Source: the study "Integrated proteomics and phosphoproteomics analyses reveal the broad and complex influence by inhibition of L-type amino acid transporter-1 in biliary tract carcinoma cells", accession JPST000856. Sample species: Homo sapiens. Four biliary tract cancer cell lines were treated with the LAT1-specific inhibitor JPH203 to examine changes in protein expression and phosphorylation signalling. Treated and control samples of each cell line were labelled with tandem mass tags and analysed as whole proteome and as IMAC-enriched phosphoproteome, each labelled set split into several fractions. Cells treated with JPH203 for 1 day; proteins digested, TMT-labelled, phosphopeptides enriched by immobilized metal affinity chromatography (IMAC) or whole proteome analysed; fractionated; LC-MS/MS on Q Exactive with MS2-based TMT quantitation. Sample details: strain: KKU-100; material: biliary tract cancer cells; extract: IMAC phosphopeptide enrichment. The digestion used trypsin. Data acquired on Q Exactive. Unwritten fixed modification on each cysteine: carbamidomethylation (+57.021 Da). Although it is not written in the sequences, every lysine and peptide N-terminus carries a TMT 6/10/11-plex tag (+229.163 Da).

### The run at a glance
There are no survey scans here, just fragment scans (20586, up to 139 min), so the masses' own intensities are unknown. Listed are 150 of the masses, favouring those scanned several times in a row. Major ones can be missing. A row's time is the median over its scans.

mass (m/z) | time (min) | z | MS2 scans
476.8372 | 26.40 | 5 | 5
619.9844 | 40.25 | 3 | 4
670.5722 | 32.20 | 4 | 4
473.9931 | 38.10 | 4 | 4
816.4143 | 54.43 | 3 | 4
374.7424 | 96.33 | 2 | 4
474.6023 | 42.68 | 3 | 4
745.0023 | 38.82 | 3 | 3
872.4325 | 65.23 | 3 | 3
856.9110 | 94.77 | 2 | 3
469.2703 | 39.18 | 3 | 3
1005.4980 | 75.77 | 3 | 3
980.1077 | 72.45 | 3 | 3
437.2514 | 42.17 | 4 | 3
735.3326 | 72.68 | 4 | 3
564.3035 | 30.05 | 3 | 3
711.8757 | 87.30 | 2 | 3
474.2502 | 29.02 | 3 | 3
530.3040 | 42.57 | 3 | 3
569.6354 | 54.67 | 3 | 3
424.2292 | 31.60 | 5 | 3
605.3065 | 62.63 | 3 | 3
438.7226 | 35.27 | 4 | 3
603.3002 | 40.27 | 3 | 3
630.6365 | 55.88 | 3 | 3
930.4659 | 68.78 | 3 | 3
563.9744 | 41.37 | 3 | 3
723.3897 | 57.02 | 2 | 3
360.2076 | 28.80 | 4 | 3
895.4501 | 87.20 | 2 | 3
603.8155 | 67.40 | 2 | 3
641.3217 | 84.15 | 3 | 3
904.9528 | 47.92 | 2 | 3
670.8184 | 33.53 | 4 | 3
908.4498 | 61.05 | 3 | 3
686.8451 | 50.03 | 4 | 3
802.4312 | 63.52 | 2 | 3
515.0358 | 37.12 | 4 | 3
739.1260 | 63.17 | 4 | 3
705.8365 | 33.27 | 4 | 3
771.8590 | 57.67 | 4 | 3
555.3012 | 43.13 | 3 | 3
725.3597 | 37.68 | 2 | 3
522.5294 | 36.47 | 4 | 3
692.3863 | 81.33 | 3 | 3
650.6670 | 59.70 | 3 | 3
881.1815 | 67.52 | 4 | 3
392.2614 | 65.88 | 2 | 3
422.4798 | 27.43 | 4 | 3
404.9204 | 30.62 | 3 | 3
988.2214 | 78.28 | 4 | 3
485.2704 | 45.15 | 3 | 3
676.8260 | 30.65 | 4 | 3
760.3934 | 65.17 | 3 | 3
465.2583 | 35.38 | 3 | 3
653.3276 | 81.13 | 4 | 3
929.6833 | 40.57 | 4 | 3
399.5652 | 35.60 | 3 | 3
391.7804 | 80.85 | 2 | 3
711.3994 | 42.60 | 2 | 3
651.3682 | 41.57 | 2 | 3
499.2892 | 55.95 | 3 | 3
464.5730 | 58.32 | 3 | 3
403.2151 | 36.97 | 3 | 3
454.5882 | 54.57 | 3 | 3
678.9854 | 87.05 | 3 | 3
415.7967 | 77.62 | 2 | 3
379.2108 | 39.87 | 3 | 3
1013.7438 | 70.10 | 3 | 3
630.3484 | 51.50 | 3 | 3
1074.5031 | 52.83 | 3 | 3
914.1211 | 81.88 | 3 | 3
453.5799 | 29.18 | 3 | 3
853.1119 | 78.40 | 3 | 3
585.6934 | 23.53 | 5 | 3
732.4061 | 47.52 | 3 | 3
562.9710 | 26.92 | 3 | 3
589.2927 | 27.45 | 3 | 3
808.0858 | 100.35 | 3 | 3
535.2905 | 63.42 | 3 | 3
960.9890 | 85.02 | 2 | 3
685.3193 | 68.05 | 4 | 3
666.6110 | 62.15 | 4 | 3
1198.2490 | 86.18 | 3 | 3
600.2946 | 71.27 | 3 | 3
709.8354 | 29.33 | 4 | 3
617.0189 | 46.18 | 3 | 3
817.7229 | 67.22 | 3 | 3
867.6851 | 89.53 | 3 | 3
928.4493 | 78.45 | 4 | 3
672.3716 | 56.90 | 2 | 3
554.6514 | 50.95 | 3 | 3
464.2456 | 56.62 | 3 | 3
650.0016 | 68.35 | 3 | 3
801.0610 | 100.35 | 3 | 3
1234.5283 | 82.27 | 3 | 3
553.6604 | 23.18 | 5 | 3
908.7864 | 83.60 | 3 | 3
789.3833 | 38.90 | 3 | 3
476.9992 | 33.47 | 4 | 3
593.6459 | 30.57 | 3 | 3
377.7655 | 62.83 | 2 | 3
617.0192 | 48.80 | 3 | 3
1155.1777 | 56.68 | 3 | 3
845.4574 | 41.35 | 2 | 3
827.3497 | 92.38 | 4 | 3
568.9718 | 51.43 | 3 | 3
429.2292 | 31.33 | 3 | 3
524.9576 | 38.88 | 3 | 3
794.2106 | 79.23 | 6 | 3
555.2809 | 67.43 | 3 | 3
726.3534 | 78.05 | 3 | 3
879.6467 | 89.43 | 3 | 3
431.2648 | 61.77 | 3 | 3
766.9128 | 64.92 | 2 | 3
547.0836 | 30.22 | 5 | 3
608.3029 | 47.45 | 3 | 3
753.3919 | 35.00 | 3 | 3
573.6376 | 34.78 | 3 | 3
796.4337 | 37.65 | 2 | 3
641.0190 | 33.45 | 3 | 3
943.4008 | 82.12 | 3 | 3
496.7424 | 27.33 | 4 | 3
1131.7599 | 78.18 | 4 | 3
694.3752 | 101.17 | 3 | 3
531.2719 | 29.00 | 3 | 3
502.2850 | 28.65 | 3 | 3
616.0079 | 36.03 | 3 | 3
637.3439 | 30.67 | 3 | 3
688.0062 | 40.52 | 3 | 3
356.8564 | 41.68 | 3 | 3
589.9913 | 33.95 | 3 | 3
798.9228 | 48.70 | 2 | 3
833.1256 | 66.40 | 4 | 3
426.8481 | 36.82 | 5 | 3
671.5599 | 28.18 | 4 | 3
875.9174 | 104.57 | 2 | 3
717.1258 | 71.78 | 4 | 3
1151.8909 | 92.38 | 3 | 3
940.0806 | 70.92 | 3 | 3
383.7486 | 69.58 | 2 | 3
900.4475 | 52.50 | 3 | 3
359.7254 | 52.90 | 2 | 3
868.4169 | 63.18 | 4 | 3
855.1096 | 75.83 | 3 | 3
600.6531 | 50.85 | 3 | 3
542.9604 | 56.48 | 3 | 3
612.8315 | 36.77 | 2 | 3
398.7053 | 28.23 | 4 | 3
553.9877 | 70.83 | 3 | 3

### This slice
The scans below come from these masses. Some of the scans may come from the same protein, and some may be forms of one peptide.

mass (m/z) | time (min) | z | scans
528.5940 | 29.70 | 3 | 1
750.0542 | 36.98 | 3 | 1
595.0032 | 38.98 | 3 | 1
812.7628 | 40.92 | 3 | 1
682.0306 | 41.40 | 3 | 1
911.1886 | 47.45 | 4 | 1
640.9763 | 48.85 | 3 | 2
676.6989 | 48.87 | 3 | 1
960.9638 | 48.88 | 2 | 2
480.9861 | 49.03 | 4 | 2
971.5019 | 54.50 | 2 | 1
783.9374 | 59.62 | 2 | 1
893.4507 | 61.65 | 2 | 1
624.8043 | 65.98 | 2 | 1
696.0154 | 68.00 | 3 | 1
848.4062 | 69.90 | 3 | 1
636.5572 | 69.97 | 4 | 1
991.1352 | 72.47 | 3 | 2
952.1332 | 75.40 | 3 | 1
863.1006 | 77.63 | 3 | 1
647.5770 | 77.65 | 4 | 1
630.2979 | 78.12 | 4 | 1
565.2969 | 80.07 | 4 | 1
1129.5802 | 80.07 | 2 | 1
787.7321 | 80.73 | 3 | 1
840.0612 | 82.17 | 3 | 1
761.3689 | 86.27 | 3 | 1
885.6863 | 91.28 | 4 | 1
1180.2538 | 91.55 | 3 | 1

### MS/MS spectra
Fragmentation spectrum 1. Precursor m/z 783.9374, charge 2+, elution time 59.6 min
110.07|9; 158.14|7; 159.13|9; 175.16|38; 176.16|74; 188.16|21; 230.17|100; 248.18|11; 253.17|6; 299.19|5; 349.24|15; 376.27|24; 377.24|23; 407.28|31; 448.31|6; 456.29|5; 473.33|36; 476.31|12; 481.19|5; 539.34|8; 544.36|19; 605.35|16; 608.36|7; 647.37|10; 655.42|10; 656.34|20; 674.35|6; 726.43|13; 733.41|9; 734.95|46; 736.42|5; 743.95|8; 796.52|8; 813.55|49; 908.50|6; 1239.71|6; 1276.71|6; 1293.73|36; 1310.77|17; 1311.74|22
What it could be:
- S[+79.9663]LEDLRAPK	99%
From: DENN domain-containing protein 1A (DENND1A, Q8TEH3)
Fragment ions:
230.17  cleaved tag
376.27  y1+
407.28  y5++
473.33  y2+
544.36  y3+
656.34  b4-H3PO4+
734.95  prec-H3PO4++
796.52  y5-NH3+
813.55  y5+

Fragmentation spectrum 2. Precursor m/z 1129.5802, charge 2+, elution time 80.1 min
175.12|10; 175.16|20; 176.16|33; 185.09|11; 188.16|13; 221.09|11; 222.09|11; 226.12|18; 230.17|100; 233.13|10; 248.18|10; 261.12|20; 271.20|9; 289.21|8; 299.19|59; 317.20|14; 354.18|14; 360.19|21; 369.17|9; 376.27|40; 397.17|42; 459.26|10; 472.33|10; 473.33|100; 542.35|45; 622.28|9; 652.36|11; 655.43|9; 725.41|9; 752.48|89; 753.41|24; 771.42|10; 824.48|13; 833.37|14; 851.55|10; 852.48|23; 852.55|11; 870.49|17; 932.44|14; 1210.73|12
What it could be:
- S[+79.9663]PQQTVPYVVPLS[+79.9663]PK	99%
From: Sex comb on midleg-like protein 2 (SCML2, Q9UQR0)
Fragment ions:
226.12  int. PQ
230.17  cleaved tag
233.13  int. PY-CO
261.12  int. PY
354.18  int. PQQ
360.19  int. VPY
369.17  a1+
376.27  y1+
397.17  b1+
459.26  int. VPYV
473.33  y2+
542.35  y3-H3PO4+
622.28  b3+
652.36  b4-H3PO4+
655.43  y4-H3PO4+
752.48  y5-H3PO4+
753.41  y4+
833.37  b5-H2O+
851.55  y6-H3PO4+
852.48  b6-H3PO4+
852.55  y6-H3PO4+ 13C
932.44  b6-H2O+
1210.73  y9-H3PO4+

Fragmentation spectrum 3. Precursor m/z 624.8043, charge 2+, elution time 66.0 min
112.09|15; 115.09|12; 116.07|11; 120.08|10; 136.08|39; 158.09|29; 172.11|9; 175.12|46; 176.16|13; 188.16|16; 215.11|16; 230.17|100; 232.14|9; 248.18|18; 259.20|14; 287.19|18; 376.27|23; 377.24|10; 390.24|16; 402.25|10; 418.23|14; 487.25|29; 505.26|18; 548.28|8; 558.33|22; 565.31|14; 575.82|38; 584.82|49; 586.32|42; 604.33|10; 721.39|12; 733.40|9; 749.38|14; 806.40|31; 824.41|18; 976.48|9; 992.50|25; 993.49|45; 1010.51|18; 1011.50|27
What it could be:
- GMS[+79.9663]VYGLGR	99%
From: Calponin-3 (CNN3, Q15417)
Fragment ions:
112.09  imm R-NH3
136.08  imm Y
158.09  y1-NH3+
175.12  y1+
215.11  y2-NH3+
230.17  cleaved tag
232.14  y2+
259.20  a1+
287.19  b1+
390.24  a2+
402.25  y4+
418.23  b2+
487.25  b3-H3PO4+
548.28  y5-NH3+
565.31  y5+
575.82  prec-H3PO4++
586.32  b4-H3PO4+
733.40  y7-H3PO4+
749.38  b5-H3PO4+
806.40  b6-H3PO4+

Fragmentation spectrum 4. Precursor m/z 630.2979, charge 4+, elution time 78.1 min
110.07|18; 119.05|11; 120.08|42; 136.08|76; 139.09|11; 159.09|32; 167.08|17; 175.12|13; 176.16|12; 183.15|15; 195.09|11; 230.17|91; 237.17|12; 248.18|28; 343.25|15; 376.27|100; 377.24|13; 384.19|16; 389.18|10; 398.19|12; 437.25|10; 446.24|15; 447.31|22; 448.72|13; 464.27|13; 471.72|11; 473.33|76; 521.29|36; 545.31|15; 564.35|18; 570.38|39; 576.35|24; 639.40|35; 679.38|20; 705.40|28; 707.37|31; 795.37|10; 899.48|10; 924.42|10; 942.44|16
What it could be:
- FSGWYDADLS[+79.9663]PAGHEEAK	85%
- FSGWY[+79.9663]DADLSPAGHEEAK	15%
Localization is not certain.
From: Phosphoglycerate mutase 1 (PGAM1, P18669)
Fragment ions (best match):
110.07  imm H
120.08  imm F
136.08  imm Y
159.09  imm W
195.09  int. GH
230.17  cleaved tag
376.27  y1+
377.24  b1+
447.31  y2+
464.27  b2+
521.29  b3+
576.35  y3+
679.38  a4+
705.40  y4+
707.37  b4+
899.48  y6+

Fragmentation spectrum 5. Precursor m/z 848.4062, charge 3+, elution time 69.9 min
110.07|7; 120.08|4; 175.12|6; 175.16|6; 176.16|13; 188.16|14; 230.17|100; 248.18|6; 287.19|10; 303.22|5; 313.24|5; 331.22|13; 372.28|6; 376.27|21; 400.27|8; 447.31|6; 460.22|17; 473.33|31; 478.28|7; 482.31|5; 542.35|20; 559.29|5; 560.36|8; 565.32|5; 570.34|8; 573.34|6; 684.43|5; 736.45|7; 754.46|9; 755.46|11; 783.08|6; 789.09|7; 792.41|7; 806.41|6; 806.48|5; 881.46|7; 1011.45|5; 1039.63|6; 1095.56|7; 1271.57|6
What it could be:
- TFSFS[+79.9663]DDENKPPS[+79.9663]PK	95%
From: Scm-like with four MBT domains protein 1 (SFMBT1, Q9UHJ3)
Fragment ions:
120.08  imm F
230.17  cleaved tag
303.22  a1+
331.22  b1+
376.27  y1+
473.33  y2+
478.28  b2+
542.35  y3-H3PO4+
565.32  b3+
736.45  y5-H3PO4+
806.41  b10-H3PO4++
1011.45  b7-H3PO4+

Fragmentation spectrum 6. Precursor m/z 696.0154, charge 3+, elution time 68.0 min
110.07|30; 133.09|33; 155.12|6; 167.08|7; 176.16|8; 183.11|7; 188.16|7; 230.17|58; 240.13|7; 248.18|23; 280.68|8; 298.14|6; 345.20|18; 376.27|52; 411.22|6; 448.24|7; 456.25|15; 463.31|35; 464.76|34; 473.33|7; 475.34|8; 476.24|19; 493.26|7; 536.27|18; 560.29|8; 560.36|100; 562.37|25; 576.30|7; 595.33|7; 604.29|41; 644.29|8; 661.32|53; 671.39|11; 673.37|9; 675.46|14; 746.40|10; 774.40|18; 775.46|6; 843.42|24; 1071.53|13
What it could be:
- DMQGLS[+79.9663]LDAASQPSK	99%
From: Multivesicular body subunit 12A (MVB12A, Q96EY5)
Fragment ions:
230.17  cleaved tag
280.68  y3++
345.20  b1+
376.27  y1+
448.24  a2+
463.31  y2+
476.24  b2+
560.36  y3+
576.30  a3+
604.29  b3+
644.29  b4-NH3+
661.32  b4+
671.39  y4-NH3+
746.40  a5+
774.40  b5+
843.42  b6-H3PO4+
1071.53  b8-H3PO4+

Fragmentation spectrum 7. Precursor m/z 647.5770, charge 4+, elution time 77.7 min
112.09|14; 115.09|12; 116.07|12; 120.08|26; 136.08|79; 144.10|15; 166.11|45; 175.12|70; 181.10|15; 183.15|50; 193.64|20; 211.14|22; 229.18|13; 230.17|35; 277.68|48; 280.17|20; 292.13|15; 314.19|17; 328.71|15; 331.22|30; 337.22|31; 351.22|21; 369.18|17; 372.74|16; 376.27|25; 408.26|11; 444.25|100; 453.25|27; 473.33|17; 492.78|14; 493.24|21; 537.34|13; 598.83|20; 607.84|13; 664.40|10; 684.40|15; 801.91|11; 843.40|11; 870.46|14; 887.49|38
What it could be:
- RVS[+79.9663]FADPIYQAGLADDIDRR	90%
From: Telomere-associated protein RIF1 (RIF1, Q5UIP0)
Fragment ions:
112.09  imm R-NH3
120.08  imm F
136.08  imm Y
166.11  y2++
175.12  y1+
183.15  int. PI-CO
193.64  b1++
211.14  int. PI
230.17  cleaved tag
277.68  b3-H3PO4++
280.17  y4++
292.13  int. YQ
314.19  y2-NH3+
331.22  y2+
351.22  b4-H3PO4++
444.25  b6-H3PO4++
492.78  b7-H3PO4++
493.24  b6++
801.91  y14++
843.40  y7-NH3+
887.49  b6-H3PO4+

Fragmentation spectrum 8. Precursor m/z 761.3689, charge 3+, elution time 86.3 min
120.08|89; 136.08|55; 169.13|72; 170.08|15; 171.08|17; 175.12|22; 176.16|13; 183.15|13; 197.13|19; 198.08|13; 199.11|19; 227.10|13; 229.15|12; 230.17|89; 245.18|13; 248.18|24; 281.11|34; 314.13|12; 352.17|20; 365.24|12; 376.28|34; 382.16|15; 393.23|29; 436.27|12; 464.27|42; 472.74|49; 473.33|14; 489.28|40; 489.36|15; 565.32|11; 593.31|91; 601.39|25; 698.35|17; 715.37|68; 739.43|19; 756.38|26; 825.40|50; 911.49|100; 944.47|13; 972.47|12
What it could be:
- YAEYS[+79.9663]FTSLPVPESNLR	65%
- YAEYSFTS[+79.9663]LPVPESNLR	15%
- YAEYSFT[+79.9663]SLPVPESNLR	15%
Localization is not certain.
From: Telomere-associated protein RIF1 (RIF1, Q5UIP0)
Fragment ions (best match):
120.08  imm F
136.08  imm Y
169.13  int. PV-CO
175.12  y1+
197.13  int. PV
199.11  int. PE-CO
227.10  int. PE
230.17  cleaved tag
314.13  int. PES
365.24  a1+
393.23  b1+
436.27  a2+
464.27  b2+
489.28  y4+
565.32  a3+
593.31  b3+
698.35  y6-NH3+
715.37  y6+
756.38  b4+
825.40  b5-H3PO4+
911.49  y8+
972.47  b6-H3PO4+

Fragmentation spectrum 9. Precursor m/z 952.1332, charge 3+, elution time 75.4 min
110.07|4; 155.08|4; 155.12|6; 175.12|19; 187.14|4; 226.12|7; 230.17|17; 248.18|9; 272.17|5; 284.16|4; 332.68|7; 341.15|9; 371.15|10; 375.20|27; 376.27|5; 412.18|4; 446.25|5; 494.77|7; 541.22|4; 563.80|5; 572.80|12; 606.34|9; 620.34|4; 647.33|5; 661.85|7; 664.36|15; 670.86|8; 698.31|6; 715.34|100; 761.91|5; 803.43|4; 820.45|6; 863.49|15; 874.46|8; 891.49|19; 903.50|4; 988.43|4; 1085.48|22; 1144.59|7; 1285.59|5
What it could be:
- RYDVGAPSS[+79.9663]ITISLPGTDPQDAER	70%
- RYDVGAPS[+79.9663]SITISLPGTDPQDAER	20%
Localization is not certain.
From: Transmembrane protein 115 (TMEM115, Q12893)
Fragment ions (best match):
155.08  int. PG
175.12  y1+
226.12  int. PQ
230.17  cleaved tag
332.68  b3++
341.15  int. DPQ
371.15  int. PGTD
375.20  y3+
412.18  int. PQDA
446.25  b6++
494.77  b7++
541.22  int. PQDAE
572.80  b9-H3PO4++
647.33  b3-NH3+
664.36  b3+
698.31  y6-NH3+
715.34  y6+
803.43  b5-NH3+
820.45  b5+
863.49  a6+
874.46  b6-NH3+
891.49  b6+
988.43  y9+
1085.48  y10+
1144.59  b9-H3PO4+
1285.59  y12+

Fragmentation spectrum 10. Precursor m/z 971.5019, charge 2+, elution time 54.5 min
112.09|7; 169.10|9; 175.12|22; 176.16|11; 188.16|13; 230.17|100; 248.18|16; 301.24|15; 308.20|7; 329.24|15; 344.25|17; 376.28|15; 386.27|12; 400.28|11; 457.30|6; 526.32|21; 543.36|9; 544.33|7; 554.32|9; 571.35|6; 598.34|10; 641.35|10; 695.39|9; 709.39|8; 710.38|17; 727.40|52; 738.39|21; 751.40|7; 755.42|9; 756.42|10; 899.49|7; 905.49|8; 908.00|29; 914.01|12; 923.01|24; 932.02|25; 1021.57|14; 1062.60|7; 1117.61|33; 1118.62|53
What it could be:
- RGQSS[+79.9663]PPPAPPICLR	85%
- RGQS[+79.9663]SPPPAPPICLR	5%
Localization is not certain.
From: WD repeat-containing protein 62 (WDR62, O43379)
Fragment ions (best match):
112.09  imm R-NH3
175.12  y1+
230.17  cleaved tag
308.20  int. PPI
386.27  b1+
543.36  a3+
554.32  b3-NH3+
571.35  b3+
641.35  b4-NH3+
727.40  b5-H3PO4+
738.39  y6-NH3+
755.42  y6+
1117.61  y10+

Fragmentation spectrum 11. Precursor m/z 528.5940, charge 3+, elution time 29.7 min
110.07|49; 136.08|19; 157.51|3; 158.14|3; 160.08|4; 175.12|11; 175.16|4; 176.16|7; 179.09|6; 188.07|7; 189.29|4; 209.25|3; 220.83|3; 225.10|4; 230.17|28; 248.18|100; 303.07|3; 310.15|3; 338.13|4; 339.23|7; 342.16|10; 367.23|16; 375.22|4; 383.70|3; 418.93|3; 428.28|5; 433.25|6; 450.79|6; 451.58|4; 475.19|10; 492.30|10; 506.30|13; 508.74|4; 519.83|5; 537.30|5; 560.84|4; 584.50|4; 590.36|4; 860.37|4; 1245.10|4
What it could be: unknown

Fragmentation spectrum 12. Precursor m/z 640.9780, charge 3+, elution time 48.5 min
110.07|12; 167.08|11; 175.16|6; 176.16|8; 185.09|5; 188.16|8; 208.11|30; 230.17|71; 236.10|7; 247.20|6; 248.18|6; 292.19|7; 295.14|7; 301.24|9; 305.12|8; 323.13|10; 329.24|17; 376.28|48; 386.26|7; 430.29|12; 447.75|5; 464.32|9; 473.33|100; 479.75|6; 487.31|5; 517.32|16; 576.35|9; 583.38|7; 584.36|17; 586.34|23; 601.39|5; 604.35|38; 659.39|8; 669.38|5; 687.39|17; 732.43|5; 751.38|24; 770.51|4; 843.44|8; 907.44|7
What it could be:
- VTSSM[+15.9949]SS[+79.9663]PSMQPK	75%
- VTSSM[+15.9949]S[+79.9663]SPSMQPK	10%
- VTSSM[+15.9949]SSPS[+79.9663]MQPK	10%
Localization is not certain.
From: Liprin-alpha-1 (PPFIA1, Q13136)
Fragment ions (best match):
167.08  int. PS-H2O
185.09  int. PS
230.17  cleaved tag
301.24  a1+
329.24  b1+
376.28  y1+
430.29  b2+
473.33  y2+
517.32  b3+
576.35  a4+
583.38  y3-H2O+
584.36  y3-NH3+
586.34  b4-H2O+
601.39  y3+
604.35  b4+
687.39  b5-CH4SO+
732.43  y4+
751.38  b5+
907.44  b7-H3PO4+

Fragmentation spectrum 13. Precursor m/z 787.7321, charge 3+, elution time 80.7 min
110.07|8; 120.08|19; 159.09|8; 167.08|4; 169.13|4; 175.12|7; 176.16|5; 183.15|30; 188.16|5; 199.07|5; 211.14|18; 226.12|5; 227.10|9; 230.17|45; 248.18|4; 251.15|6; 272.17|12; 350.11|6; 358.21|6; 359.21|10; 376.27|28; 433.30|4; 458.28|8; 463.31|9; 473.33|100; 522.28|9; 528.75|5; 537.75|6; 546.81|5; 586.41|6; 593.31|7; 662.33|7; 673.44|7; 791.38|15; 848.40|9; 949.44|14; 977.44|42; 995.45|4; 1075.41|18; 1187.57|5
What it could be:
- EYAS[+79.9663]EGEPLFAGGSAIPK	98%
From: Sex comb on midleg-like protein 2 (SCML2, Q9UQR0)
Fragment ions:
120.08  imm F
183.15  int. PL-CO
211.14  int. PL
227.10  int. EP
230.17  cleaved tag
358.21  int. PLF
359.21  b1+
376.27  y1+
473.33  y2+
522.28  b2+
586.41  y3+
593.31  b3+
662.33  b4-H3PO4+
791.38  b5-H3PO4+
848.40  b6-H3PO4+
977.44  b7-H3PO4+
1075.41  b7+
1187.57  b9-H3PO4+

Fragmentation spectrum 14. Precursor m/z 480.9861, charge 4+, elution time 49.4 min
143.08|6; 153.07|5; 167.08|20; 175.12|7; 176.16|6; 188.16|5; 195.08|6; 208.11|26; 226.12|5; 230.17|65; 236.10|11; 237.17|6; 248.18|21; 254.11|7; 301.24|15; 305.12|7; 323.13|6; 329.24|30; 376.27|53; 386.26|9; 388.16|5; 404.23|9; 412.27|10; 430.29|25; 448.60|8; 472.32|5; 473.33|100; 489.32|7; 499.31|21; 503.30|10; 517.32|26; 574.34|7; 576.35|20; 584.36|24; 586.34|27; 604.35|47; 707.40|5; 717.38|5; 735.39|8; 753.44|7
What it could be:
- VTSSMSS[+79.9663]PSM[+15.9949]QPK	75%
- VTSSMS[+79.9663]SPSM[+15.9949]QPK	15%
- VTSSMSSPS[+79.9663]M[+15.9949]QPK	10%
Localization is not certain.
From: Liprin-alpha-1 (PPFIA1, Q13136)
Fragment ions (best match):
226.12  int. QP
230.17  cleaved tag
237.17  y2++
301.24  a1+
329.24  b1+
376.27  y1+
412.27  b2-H2O+
430.29  b2+
473.33  y2+
489.32  a3+
499.31  b3-H2O+
517.32  b3+
576.35  a4+
584.36  y3-NH3+
586.34  b4-H2O+
604.35  b4+
707.40  a5+
717.38  b5-H2O+
735.39  b5+

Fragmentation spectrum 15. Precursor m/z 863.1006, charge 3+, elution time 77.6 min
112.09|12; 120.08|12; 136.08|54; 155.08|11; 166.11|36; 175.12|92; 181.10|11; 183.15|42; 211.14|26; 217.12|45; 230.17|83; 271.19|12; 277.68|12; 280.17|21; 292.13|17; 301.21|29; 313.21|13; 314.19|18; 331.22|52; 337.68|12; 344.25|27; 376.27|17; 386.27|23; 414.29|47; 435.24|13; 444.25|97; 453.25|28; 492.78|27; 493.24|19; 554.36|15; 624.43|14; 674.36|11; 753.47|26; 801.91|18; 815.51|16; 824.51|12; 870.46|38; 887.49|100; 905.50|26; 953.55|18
Same neutral mass as scan 7, at another charge and at about the same time. Recurring here: scan 7's b6++, y1+, y2+, y2++, y4++ and y14++.
What it could be:
- RVS[+79.9663]FADPIYQAGLADDIDRR	90%
From: Telomere-associated protein RIF1 (RIF1, Q5UIP0)
Fragment ions:
112.09  imm R-NH3
120.08  imm F
136.08  imm Y
166.11  y2++
175.12  y1+
183.15  int. PI-CO
211.14  int. PI
230.17  cleaved tag
277.68  b3-H3PO4++
280.17  y4++
292.13  int. YQ
313.21  y2-H2O+
314.19  y2-NH3+
331.22  y2+
337.68  y5++
386.27  b1+
444.25  b6-H3PO4++
492.78  b7-H3PO4++
493.24  b6++
554.36  b3-H3PO4+
674.36  y5+
801.91  y14++
887.49  b6-H3PO4+

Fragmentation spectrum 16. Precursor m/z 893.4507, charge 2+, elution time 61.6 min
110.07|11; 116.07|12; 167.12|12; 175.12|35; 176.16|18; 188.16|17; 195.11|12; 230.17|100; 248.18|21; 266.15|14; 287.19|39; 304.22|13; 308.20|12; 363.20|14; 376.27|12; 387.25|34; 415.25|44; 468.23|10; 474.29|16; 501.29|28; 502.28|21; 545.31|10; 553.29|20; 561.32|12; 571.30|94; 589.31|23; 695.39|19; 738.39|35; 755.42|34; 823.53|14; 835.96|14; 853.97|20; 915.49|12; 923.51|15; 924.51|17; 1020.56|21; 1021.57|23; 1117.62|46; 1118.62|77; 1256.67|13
Compared with scan 10, the neutral mass is about 156.10 Da lighter. Recurring here: scan 10's y1+, y6+ and y10+. Shifted by that mass: that scan's b3+ to 415.25 (b2+ here).
What it could be:
- GQSS[+79.9663]PPPAPPICLR	99%
From: WD repeat-containing protein 62 (WDR62, O43379)
Fragment ions:
167.12  int. PP-CO
175.12  y1+
195.11  int. PP
230.17  cleaved tag
266.15  int. PPA
287.19  b1+
308.20  int. PPI
363.20  int. PPPA
387.25  a2+
415.25  b2+
468.23  int. PPIC
474.29  a3+
502.28  b3+
561.32  y4+
571.30  b4-H3PO4+
738.39  y6-NH3+
755.42  y6+
923.51  y8+
924.51  y8+ 13C
1020.56  y9+
1021.57  y9+ 13C
1117.62  y10+

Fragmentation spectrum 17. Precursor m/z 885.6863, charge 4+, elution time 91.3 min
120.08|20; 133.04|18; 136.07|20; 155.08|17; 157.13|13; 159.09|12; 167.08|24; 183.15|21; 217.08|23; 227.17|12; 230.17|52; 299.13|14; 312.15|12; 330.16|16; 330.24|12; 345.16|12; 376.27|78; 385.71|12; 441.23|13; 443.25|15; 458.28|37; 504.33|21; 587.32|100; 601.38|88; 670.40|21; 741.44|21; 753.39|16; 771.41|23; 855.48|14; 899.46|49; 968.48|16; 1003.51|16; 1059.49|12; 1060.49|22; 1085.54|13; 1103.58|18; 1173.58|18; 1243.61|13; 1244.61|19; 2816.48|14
What it could be:
- VEEPSQCLASGTAISELIIEDNNAS[+79.9663]PQK picked at isotope +1	90%
From: Telomere-associated protein RIF1 (RIF1, Q5UIP0)
Fragment ions:
133.04  imm C(cam)
217.08  int. SE
227.17  int. LI
230.17  cleaved tag
312.15  int. ISE-H2O
330.16  int. ISE
345.16  int. CLA
376.27  y1+
443.25  int. ISEL
458.28  b2+
504.33  y2+
587.32  b3+
601.38  y3+
670.40  y4-H3PO4+
741.44  y5-H3PO4+
753.39  b5-H2O+
771.41  b5+
855.48  y6-H3PO4+
899.46  b6+
1059.49  b7+
1060.49  b7+ 13C
1243.61  b9+
1244.61  b9+ 13C

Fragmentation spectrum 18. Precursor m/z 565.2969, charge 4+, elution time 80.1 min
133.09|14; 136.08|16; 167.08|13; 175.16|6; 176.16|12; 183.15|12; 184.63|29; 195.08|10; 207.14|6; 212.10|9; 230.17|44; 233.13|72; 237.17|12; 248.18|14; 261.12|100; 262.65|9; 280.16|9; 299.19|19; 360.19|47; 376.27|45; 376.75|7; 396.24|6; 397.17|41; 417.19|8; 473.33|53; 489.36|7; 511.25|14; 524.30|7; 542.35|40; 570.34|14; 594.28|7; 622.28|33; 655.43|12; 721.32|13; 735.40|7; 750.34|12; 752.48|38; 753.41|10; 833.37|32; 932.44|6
Same neutral mass as scan 2, in a different charge state and at about the same time. The peaks in common include scan 2's b1+, b3+, y1+, y2+ and y4+.
What it could be:
- S[+79.9663]PQQTVPYVVPLS[+79.9663]PK	99%
From: Sex comb on midleg-like protein 2 (SCML2, Q9UQR0)
Fragment ions:
136.08  imm Y
230.17  cleaved tag
233.13  int. PY-CO
237.17  y2++
261.12  int. PY
360.19  int. VPY
376.27  y1+
376.75  y5-H3PO4++
396.24  b2-H3PO4+
397.17  b1+
473.33  y2+
524.30  b3-H3PO4+
542.35  y3-H3PO4+
594.28  a3+
622.28  b3+
655.43  y4-H3PO4+
735.40  y4-H2O+
750.34  b4+
752.48  y5-H3PO4+
753.41  y4+
833.37  b5-H2O+
932.44  b6-H2O+

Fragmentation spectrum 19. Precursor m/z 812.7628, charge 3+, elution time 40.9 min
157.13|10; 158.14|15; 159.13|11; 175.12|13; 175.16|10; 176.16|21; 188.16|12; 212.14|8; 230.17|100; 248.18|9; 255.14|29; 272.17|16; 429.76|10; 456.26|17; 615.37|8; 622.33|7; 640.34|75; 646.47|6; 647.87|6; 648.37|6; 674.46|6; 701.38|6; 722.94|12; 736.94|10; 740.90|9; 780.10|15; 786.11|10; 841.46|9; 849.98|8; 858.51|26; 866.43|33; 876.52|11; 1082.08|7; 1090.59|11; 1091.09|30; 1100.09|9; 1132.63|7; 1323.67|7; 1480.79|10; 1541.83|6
What it could be:
- SKS[+79.9663]DGEAKPEPSPSPR	80%
- S[+79.9663]KSDGEAKPEPSPSPR	20%
Localization is not certain.
From: DNA (cytosine-5)-methyltransferase 1 (DNMT1, P26358)
Fragment ions (best match):
175.12  y1+
230.17  cleaved tag
255.14  y2-NH3+
272.17  y2+
429.76  b4-H3PO4++
456.26  y4+
615.37  int. GEAK
622.33  y6-H2O+
640.34  y6+
646.47  a2+
647.87  y10++
648.37  y10++ 13C
674.46  b2+
736.94  b8-H3PO4++
740.90  y12++
780.10  prec-H3PO4+++
841.46  b3+
849.98  b10-H3PO4++
858.51  b4-H3PO4+
866.43  y8+
1480.79  y12+

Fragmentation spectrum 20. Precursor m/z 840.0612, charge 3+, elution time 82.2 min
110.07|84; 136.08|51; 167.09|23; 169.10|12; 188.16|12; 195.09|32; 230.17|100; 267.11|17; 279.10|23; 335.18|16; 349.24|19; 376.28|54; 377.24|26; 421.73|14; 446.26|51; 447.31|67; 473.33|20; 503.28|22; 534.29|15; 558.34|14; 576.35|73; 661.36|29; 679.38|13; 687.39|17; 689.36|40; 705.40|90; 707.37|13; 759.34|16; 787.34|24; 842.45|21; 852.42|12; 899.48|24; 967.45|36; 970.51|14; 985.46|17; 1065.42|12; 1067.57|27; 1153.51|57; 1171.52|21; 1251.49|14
Same neutral mass as scan 4, in a different charge state, but 4 min later. A modification may sit on another residue here, which would move the fragments between the two sites. Shared peaks include that scan's b1+, y1+, y2+, y3+, y4+ and y6+.
What it could be:
- FS[+79.9663]GWYDADLSPAGHEEAK	99%
From: Phosphoglycerate mutase 1 (PGAM1, P18669)
Fragment ions:
110.07  imm H
136.08  imm Y
167.09  int. GH-CO
169.10  int. PA
195.09  int. GH
230.17  cleaved tag
267.11  int. HE
279.10  int. YD
349.24  a1+
376.28  y1+
377.24  b1+
421.73  y5++
446.26  b2-H3PO4+
447.31  y2+
503.28  b3-H3PO4+
534.29  y8++
558.34  y3-H2O+
576.35  y3+
687.39  y4-H2O+
689.36  b4-H3PO4+
705.40  y4+
759.34  a4+
787.34  b4+
842.45  y5+
852.42  b5-H3PO4+
899.48  y6+
967.45  b6-H3PO4+
970.51  y7+
1065.42  b6+
1067.57  y8+
1153.51  b8-H3PO4+
1251.49  b8+

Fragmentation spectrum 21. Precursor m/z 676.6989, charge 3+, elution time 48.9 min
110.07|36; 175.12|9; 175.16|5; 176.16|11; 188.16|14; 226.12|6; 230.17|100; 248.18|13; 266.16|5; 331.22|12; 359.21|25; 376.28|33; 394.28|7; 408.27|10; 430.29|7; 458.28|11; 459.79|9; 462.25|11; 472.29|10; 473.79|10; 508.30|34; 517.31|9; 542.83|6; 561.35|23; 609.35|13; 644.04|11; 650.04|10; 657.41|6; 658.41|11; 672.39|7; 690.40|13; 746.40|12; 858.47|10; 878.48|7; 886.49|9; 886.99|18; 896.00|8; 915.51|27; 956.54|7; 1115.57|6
What it could be:
- EVKMS[+79.9663]PQEGQK	99%
From: E3 ubiquitin-protein ligase TRIM22 (TRIM22, Q8IYM9)
Fragment ions:
230.17  cleaved tag
331.22  a1+
359.21  b1+
376.28  y1+
408.27  b3++
430.29  a2+
458.28  b2+
473.79  b4++
508.30  b5-H3PO4++
561.35  y3+
644.04  prec-H3PO4+++
672.39  y4-H2O+
690.40  y4+
915.51  y6+
1115.57  y8-H3PO4+

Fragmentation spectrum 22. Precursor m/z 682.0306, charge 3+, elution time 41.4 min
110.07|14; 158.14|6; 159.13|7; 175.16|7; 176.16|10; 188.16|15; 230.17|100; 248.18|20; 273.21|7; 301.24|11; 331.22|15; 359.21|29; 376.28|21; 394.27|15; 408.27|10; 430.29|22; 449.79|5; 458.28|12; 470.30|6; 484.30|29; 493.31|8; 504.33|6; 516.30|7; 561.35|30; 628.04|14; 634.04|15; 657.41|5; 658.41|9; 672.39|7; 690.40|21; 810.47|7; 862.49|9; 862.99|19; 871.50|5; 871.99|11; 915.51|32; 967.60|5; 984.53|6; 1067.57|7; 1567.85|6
Against scan 21, this peptide measures about 16.00 Da heavier. Recurring here: scan 21's b1+, b2+, b3++, y1+, y3+, y4+ and y6+.
What it could be:
- EVKM[+15.9949]S[+79.9663]PQEGQK	99%
From: E3 ubiquitin-protein ligase TRIM22 (TRIM22, Q8IYM9)
Fragment ions:
230.17  cleaved tag
331.22  a1+
359.21  b1+
376.28  y1+
408.27  b3++
430.29  a2+
458.28  b2+
504.33  y2+
516.30  b5-H3PO4++
561.35  y3+
672.39  y4-H2O+
690.40  y4+
915.51  y6+
984.53  y7-H3PO4+

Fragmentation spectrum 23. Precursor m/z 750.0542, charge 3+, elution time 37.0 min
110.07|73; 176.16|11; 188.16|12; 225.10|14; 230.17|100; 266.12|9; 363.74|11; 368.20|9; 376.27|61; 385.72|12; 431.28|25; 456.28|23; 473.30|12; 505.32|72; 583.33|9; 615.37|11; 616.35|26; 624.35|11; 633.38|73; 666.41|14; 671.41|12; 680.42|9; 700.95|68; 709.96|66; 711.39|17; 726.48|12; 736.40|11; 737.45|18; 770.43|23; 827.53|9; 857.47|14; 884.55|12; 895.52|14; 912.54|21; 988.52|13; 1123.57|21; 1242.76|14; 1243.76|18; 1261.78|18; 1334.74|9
What it could be:
- SRPLATGPSS[+79.9663]QSHQEK	55%
- SRPLATGPS[+79.9663]SQSHQEK	45%
Localization is not certain.
From: BRCA1-A complex subunit RAP80 (UIMC1, Q96RL1)
Fragment ions (best match):
110.07  imm H
225.10  int. SH
230.17  cleaved tag
266.12  int. HQ
376.27  y1+
385.72  y4++
456.28  b2-NH3+
473.30  b2+
505.32  y2+
583.33  b10-H3PO4++
615.37  y3-H2O+
616.35  y3-NH3+
633.38  y3+
666.41  b4-NH3+
737.45  b5-NH3+
770.43  y4+
857.47  y5+
884.55  a7+
895.52  b7-NH3+
912.54  b7+

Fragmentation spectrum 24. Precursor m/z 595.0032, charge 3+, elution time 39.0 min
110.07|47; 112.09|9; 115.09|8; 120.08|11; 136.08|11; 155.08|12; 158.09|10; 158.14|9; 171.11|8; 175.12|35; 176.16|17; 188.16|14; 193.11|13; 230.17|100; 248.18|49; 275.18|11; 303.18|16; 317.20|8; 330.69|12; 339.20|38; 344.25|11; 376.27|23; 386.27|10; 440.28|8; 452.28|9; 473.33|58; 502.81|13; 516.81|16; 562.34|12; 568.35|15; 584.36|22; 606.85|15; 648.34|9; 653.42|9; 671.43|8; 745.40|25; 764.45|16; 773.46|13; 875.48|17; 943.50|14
What it could be:
- SQTKEPT[+79.9663]PK	98%
From: DNA (cytosine-5)-methyltransferase 1 (DNMT1, P26358)
Fragment ions:
230.17  cleaved tag
317.20  b1+
376.27  y1+
452.28  b4++
473.33  y2+
516.81  b5++
562.34  prec-H3PO4+++
606.85  b7-H3PO4++
653.42  y4-H3PO4+

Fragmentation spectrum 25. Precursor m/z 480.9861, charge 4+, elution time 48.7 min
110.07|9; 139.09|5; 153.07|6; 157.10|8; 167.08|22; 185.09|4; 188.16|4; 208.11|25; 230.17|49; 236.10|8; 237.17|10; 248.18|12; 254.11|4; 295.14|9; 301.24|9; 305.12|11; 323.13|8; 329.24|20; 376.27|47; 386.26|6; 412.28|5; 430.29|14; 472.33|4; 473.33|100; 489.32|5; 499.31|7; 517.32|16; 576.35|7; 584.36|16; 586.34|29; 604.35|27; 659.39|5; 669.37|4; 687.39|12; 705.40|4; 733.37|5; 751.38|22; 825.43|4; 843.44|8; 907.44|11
What it could be:
- VTSSM[+15.9949]SS[+79.9663]PSMQPK	75%
- VTSSM[+15.9949]SSPS[+79.9663]MQPK	10%
- VTSSM[+15.9949]S[+79.9663]SPSMQPK	10%
Localization is not certain.
From: Liprin-alpha-1 (PPFIA1, Q13136)
Fragment ions (best match):
157.10  int. PS-CO
167.08  int. PS-H2O
185.09  int. PS
230.17  cleaved tag
237.17  y2++
301.24  a1+
329.24  b1+
376.27  y1+
412.28  b2-H2O+
430.29  b2+
473.33  y2+
489.32  a3+
499.31  b3-H2O+
517.32  b3+
576.35  a4+
584.36  y3-NH3+
586.34  b4-H2O+
604.35  b4+
687.39  b5-CH4SO+
733.37  b5-H2O+
751.38  b5+
907.44  b7-H3PO4+

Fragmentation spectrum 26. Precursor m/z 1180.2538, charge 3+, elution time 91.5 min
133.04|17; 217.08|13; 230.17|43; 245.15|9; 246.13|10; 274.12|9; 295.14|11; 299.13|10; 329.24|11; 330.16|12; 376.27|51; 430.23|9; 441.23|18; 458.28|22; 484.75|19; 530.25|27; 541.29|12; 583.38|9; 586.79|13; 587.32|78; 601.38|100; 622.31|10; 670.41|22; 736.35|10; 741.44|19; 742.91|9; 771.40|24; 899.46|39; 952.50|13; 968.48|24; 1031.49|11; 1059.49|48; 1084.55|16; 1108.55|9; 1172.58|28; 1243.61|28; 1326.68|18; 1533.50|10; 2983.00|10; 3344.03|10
What it could be:
- VEEPSQCLASGTAISELIIEDNNAS[+79.9663]PQK	99%
From: Telomere-associated protein RIF1 (RIF1, Q5UIP0)
Fragment ions:
133.04  imm C(cam)
217.08  int. SE
230.17  cleaved tag
329.24  b1+
330.16  int. ISE
376.27  y1+
458.28  b2+
583.38  y3-H2O+
587.32  b3+
601.38  y3+
670.41  y4-H3PO4+
741.44  y5-H3PO4+
771.40  b5+
899.46  b6+
1031.49  a7+
1059.49  b7+
1084.55  y8-H3PO4+
1172.58  b8+
1243.61  b9+
1326.68  y10-H3PO4+

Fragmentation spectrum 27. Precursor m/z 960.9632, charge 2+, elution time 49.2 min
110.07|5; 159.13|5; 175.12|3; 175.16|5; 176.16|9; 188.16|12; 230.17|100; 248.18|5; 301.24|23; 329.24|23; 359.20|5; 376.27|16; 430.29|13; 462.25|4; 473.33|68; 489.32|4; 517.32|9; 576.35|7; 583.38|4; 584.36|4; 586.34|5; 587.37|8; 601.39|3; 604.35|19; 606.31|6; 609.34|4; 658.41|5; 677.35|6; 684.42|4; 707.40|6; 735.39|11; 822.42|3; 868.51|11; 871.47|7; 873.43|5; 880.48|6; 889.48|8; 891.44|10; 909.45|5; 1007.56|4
What it could be:
- VTSSMSSPS[+79.9663]M[+15.9949]QPK	75%
- VTSSMSS[+79.9663]PSM[+15.9949]QPK	25%
Localization is not certain.
From: Liprin-alpha-1 (PPFIA1, Q13136)
Fragment ions (best match):
230.17  cleaved tag
301.24  a1+
329.24  b1+
376.27  y1+
430.29  b2+
473.33  y2+
489.32  a3+
517.32  b3+
576.35  a4+
583.38  y3-H2O+
584.36  y3-NH3+
586.34  b4-H2O+
601.39  y3+
604.35  b4+
684.42  y4-CH4SO+
707.40  a5+
735.39  b5+
822.42  b6+
891.44  b7-H2O+
909.45  b7+

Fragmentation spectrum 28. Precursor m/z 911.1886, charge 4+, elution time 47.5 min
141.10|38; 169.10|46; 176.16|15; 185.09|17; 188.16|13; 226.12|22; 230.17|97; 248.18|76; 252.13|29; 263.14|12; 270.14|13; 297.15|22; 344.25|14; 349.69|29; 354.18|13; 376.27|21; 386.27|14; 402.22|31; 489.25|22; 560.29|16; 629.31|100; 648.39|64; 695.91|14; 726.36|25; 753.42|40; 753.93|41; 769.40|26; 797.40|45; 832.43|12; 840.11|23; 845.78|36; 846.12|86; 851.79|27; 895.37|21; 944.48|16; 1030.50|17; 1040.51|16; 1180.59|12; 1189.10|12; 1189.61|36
What it could be: not identified

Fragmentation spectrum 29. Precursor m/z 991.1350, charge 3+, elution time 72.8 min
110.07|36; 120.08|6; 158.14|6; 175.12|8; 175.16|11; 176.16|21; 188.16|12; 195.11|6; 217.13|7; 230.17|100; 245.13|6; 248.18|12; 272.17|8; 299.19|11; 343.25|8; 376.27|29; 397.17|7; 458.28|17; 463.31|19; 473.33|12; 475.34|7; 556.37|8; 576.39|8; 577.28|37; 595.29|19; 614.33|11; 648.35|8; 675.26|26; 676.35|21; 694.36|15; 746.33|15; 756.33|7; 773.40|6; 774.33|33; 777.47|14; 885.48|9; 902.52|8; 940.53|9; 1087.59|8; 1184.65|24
What it could be:
- S[+79.9663]YDVPPPPM[+15.9949]EPDHPFYSNISK	99%
From: Phosphoglycerate mutase 1 (PGAM1, P18669) (or a close relative)
Fragment ions:
110.07  imm H
120.08  imm F
195.11  int. PP
217.13  int. PF-CO
230.17  cleaved tag
245.13  int. PF
376.27  y1+
397.17  b1+
463.31  y2+
576.39  y3+
577.28  b3-H3PO4+
675.26  b3+
676.35  b4-H3PO4+
746.33  a4+
773.40  b5-H3PO4+
774.33  b4+
777.47  y5+
940.53  y6+
1087.59  y7+
1184.65  y8+

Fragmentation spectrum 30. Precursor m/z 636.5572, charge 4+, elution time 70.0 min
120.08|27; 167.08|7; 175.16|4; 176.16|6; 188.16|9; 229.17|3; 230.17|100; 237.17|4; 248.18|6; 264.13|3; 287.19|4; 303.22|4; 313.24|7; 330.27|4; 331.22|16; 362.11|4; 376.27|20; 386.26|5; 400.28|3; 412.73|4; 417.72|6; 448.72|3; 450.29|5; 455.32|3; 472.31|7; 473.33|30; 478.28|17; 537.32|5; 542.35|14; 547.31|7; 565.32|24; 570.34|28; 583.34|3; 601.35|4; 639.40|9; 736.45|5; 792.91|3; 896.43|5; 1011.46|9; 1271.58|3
The same neutral mass as scan 5, at another charge and at about the same time. Shared peaks include scan 5's b1+, b2+, b3+, y1+ and y2+.
What it could be:
- TFSFS[+79.9663]DDENKPPS[+79.9663]PK	95%
From: Scm-like with four MBT domains protein 1 (SFMBT1, Q9UHJ3)
Fragment ions:
120.08  imm F
230.17  cleaved tag
237.17  y2++
303.22  a1+
331.22  b1+
362.11  int. PPS[+79.9663]
376.27  y1+
417.72  y5++
450.29  a2+
455.32  y2-H2O+
472.31  int. NK
473.33  y2+
478.28  b2+
537.32  a3+
542.35  y3-H3PO4+
547.31  b3-H2O+
565.32  b3+
583.34  int. ENK-H2O
601.35  int. ENK
639.40  y4-H3PO4+
736.45  y5-H3PO4+
896.43  b6-H3PO4+
1011.46  b7-H3PO4+

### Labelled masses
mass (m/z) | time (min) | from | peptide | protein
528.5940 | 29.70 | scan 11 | not assigned | -
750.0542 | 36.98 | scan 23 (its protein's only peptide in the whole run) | SRPLATGPSS[+79.9663]QSHQEK (site uncertain) | UIMC1 (rests on one peptide)
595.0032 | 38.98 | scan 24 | SQTKEPT[+79.9663]PK | DNMT1
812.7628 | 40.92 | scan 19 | SKS[+79.9663]DGEAKPEPSPSPR (site uncertain) | DNMT1
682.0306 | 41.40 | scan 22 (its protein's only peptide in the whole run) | EVKM[+15.9949]S[+79.9663]PQEGQK | TRIM22 (rests on one peptide)
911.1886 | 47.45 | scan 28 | not assigned | -
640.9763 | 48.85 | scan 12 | VTSSM[+15.9949]SS[+79.9663]PSMQPK (site uncertain) | PPFIA1
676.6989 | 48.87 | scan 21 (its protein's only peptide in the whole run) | EVKMS[+79.9663]PQEGQK | TRIM22 (rests on one peptide)
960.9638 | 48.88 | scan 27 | VTSSMSSPS[+79.9663]M[+15.9949]QPK (site uncertain) | PPFIA1
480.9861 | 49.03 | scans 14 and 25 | VTSSM[+15.9949]SS[+79.9663]PSMQPK (site uncertain) | PPFIA1
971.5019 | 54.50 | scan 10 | RGQSS[+79.9663]PPPAPPICLR (site uncertain) | WDR62
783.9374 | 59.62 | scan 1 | S[+79.9663]LEDLRAPK | DENND1A
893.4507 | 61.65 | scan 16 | GQSS[+79.9663]PPPAPPICLR | WDR62
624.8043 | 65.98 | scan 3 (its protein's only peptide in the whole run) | GMS[+79.9663]VYGLGR | CNN3 (rests on one peptide)
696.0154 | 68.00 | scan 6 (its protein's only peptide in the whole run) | DMQGLS[+79.9663]LDAASQPSK | MVB12A (rests on one peptide)
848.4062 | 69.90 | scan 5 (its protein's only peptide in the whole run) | TFSFS[+79.9663]DDENKPPS[+79.9663]PK | SFMBT1 (rests on one peptide)
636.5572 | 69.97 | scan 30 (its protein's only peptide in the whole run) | TFSFS[+79.9663]DDENKPPS[+79.9663]PK | SFMBT1 (rests on one peptide)
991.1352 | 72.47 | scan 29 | S[+79.9663]YDVPPPPM[+15.9949]EPDHPFYSNISK | PGAM1 (or a close relative)
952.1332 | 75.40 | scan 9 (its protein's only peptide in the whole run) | RYDVGAPSS[+79.9663]ITISLPGTDPQDAER (site uncertain) | TMEM115 (rests on one peptide)
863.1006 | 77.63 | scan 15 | RVS[+79.9663]FADPIYQAGLADDIDRR | RIF1
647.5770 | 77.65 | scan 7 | RVS[+79.9663]FADPIYQAGLADDIDRR | RIF1
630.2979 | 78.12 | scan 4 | FSGWYDADLS[+79.9663]PAGHEEAK (site uncertain) | PGAM1
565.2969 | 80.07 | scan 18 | S[+79.9663]PQQTVPYVVPLS[+79.9663]PK | SCML2
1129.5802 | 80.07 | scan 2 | S[+79.9663]PQQTVPYVVPLS[+79.9663]PK | SCML2
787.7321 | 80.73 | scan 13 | EYAS[+79.9663]EGEPLFAGGSAIPK | SCML2
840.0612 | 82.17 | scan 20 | FS[+79.9663]GWYDADLSPAGHEEAK | PGAM1
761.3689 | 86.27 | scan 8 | YAEYS[+79.9663]FTSLPVPESNLR (site uncertain) | RIF1
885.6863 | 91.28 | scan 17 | VEEPSQCLASGTAISELIIEDNNAS[+79.9663]PQK picked at isotope +1 | RIF1
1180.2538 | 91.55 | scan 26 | VEEPSQCLASGTAISELIIEDNNAS[+79.9663]PQK | RIF1

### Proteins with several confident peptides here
- Scans 2, 13 and 18: 2 peptides of Sex comb on midleg-like protein 2 (SCML2, Q9UQR0). These scans cover residues 499-513 and 519-536 of its 700 residues.
- Scans 4, 20 and 29: 2 peptides of Phosphoglycerate mutase 1 (PGAM1, P18669). These scans cover residues 22-39 and 118-138 of its 254 residues. 1 of the peptides could also come from a close relative.
- Scans 7, 8, 15, 17 and 26: 3 peptides of Telomere-associated protein RIF1 (RIF1, Q5UIP0). These scans cover residues 1659-1675, 2120-2147 and 2203-2222 of its 2472 residues.
- Scans 10 and 16: 2 peptides of WD repeat-containing protein 62 (WDR62, O43379). These scans cover residues 29-43 of its 1518 residues.
- Scans 19 and 24: 2 peptides of DNA (cytosine-5)-methyltransferase 1 (DNMT1, P26358). These scans cover residues 141-156 and 247-255 of its 1616 residues.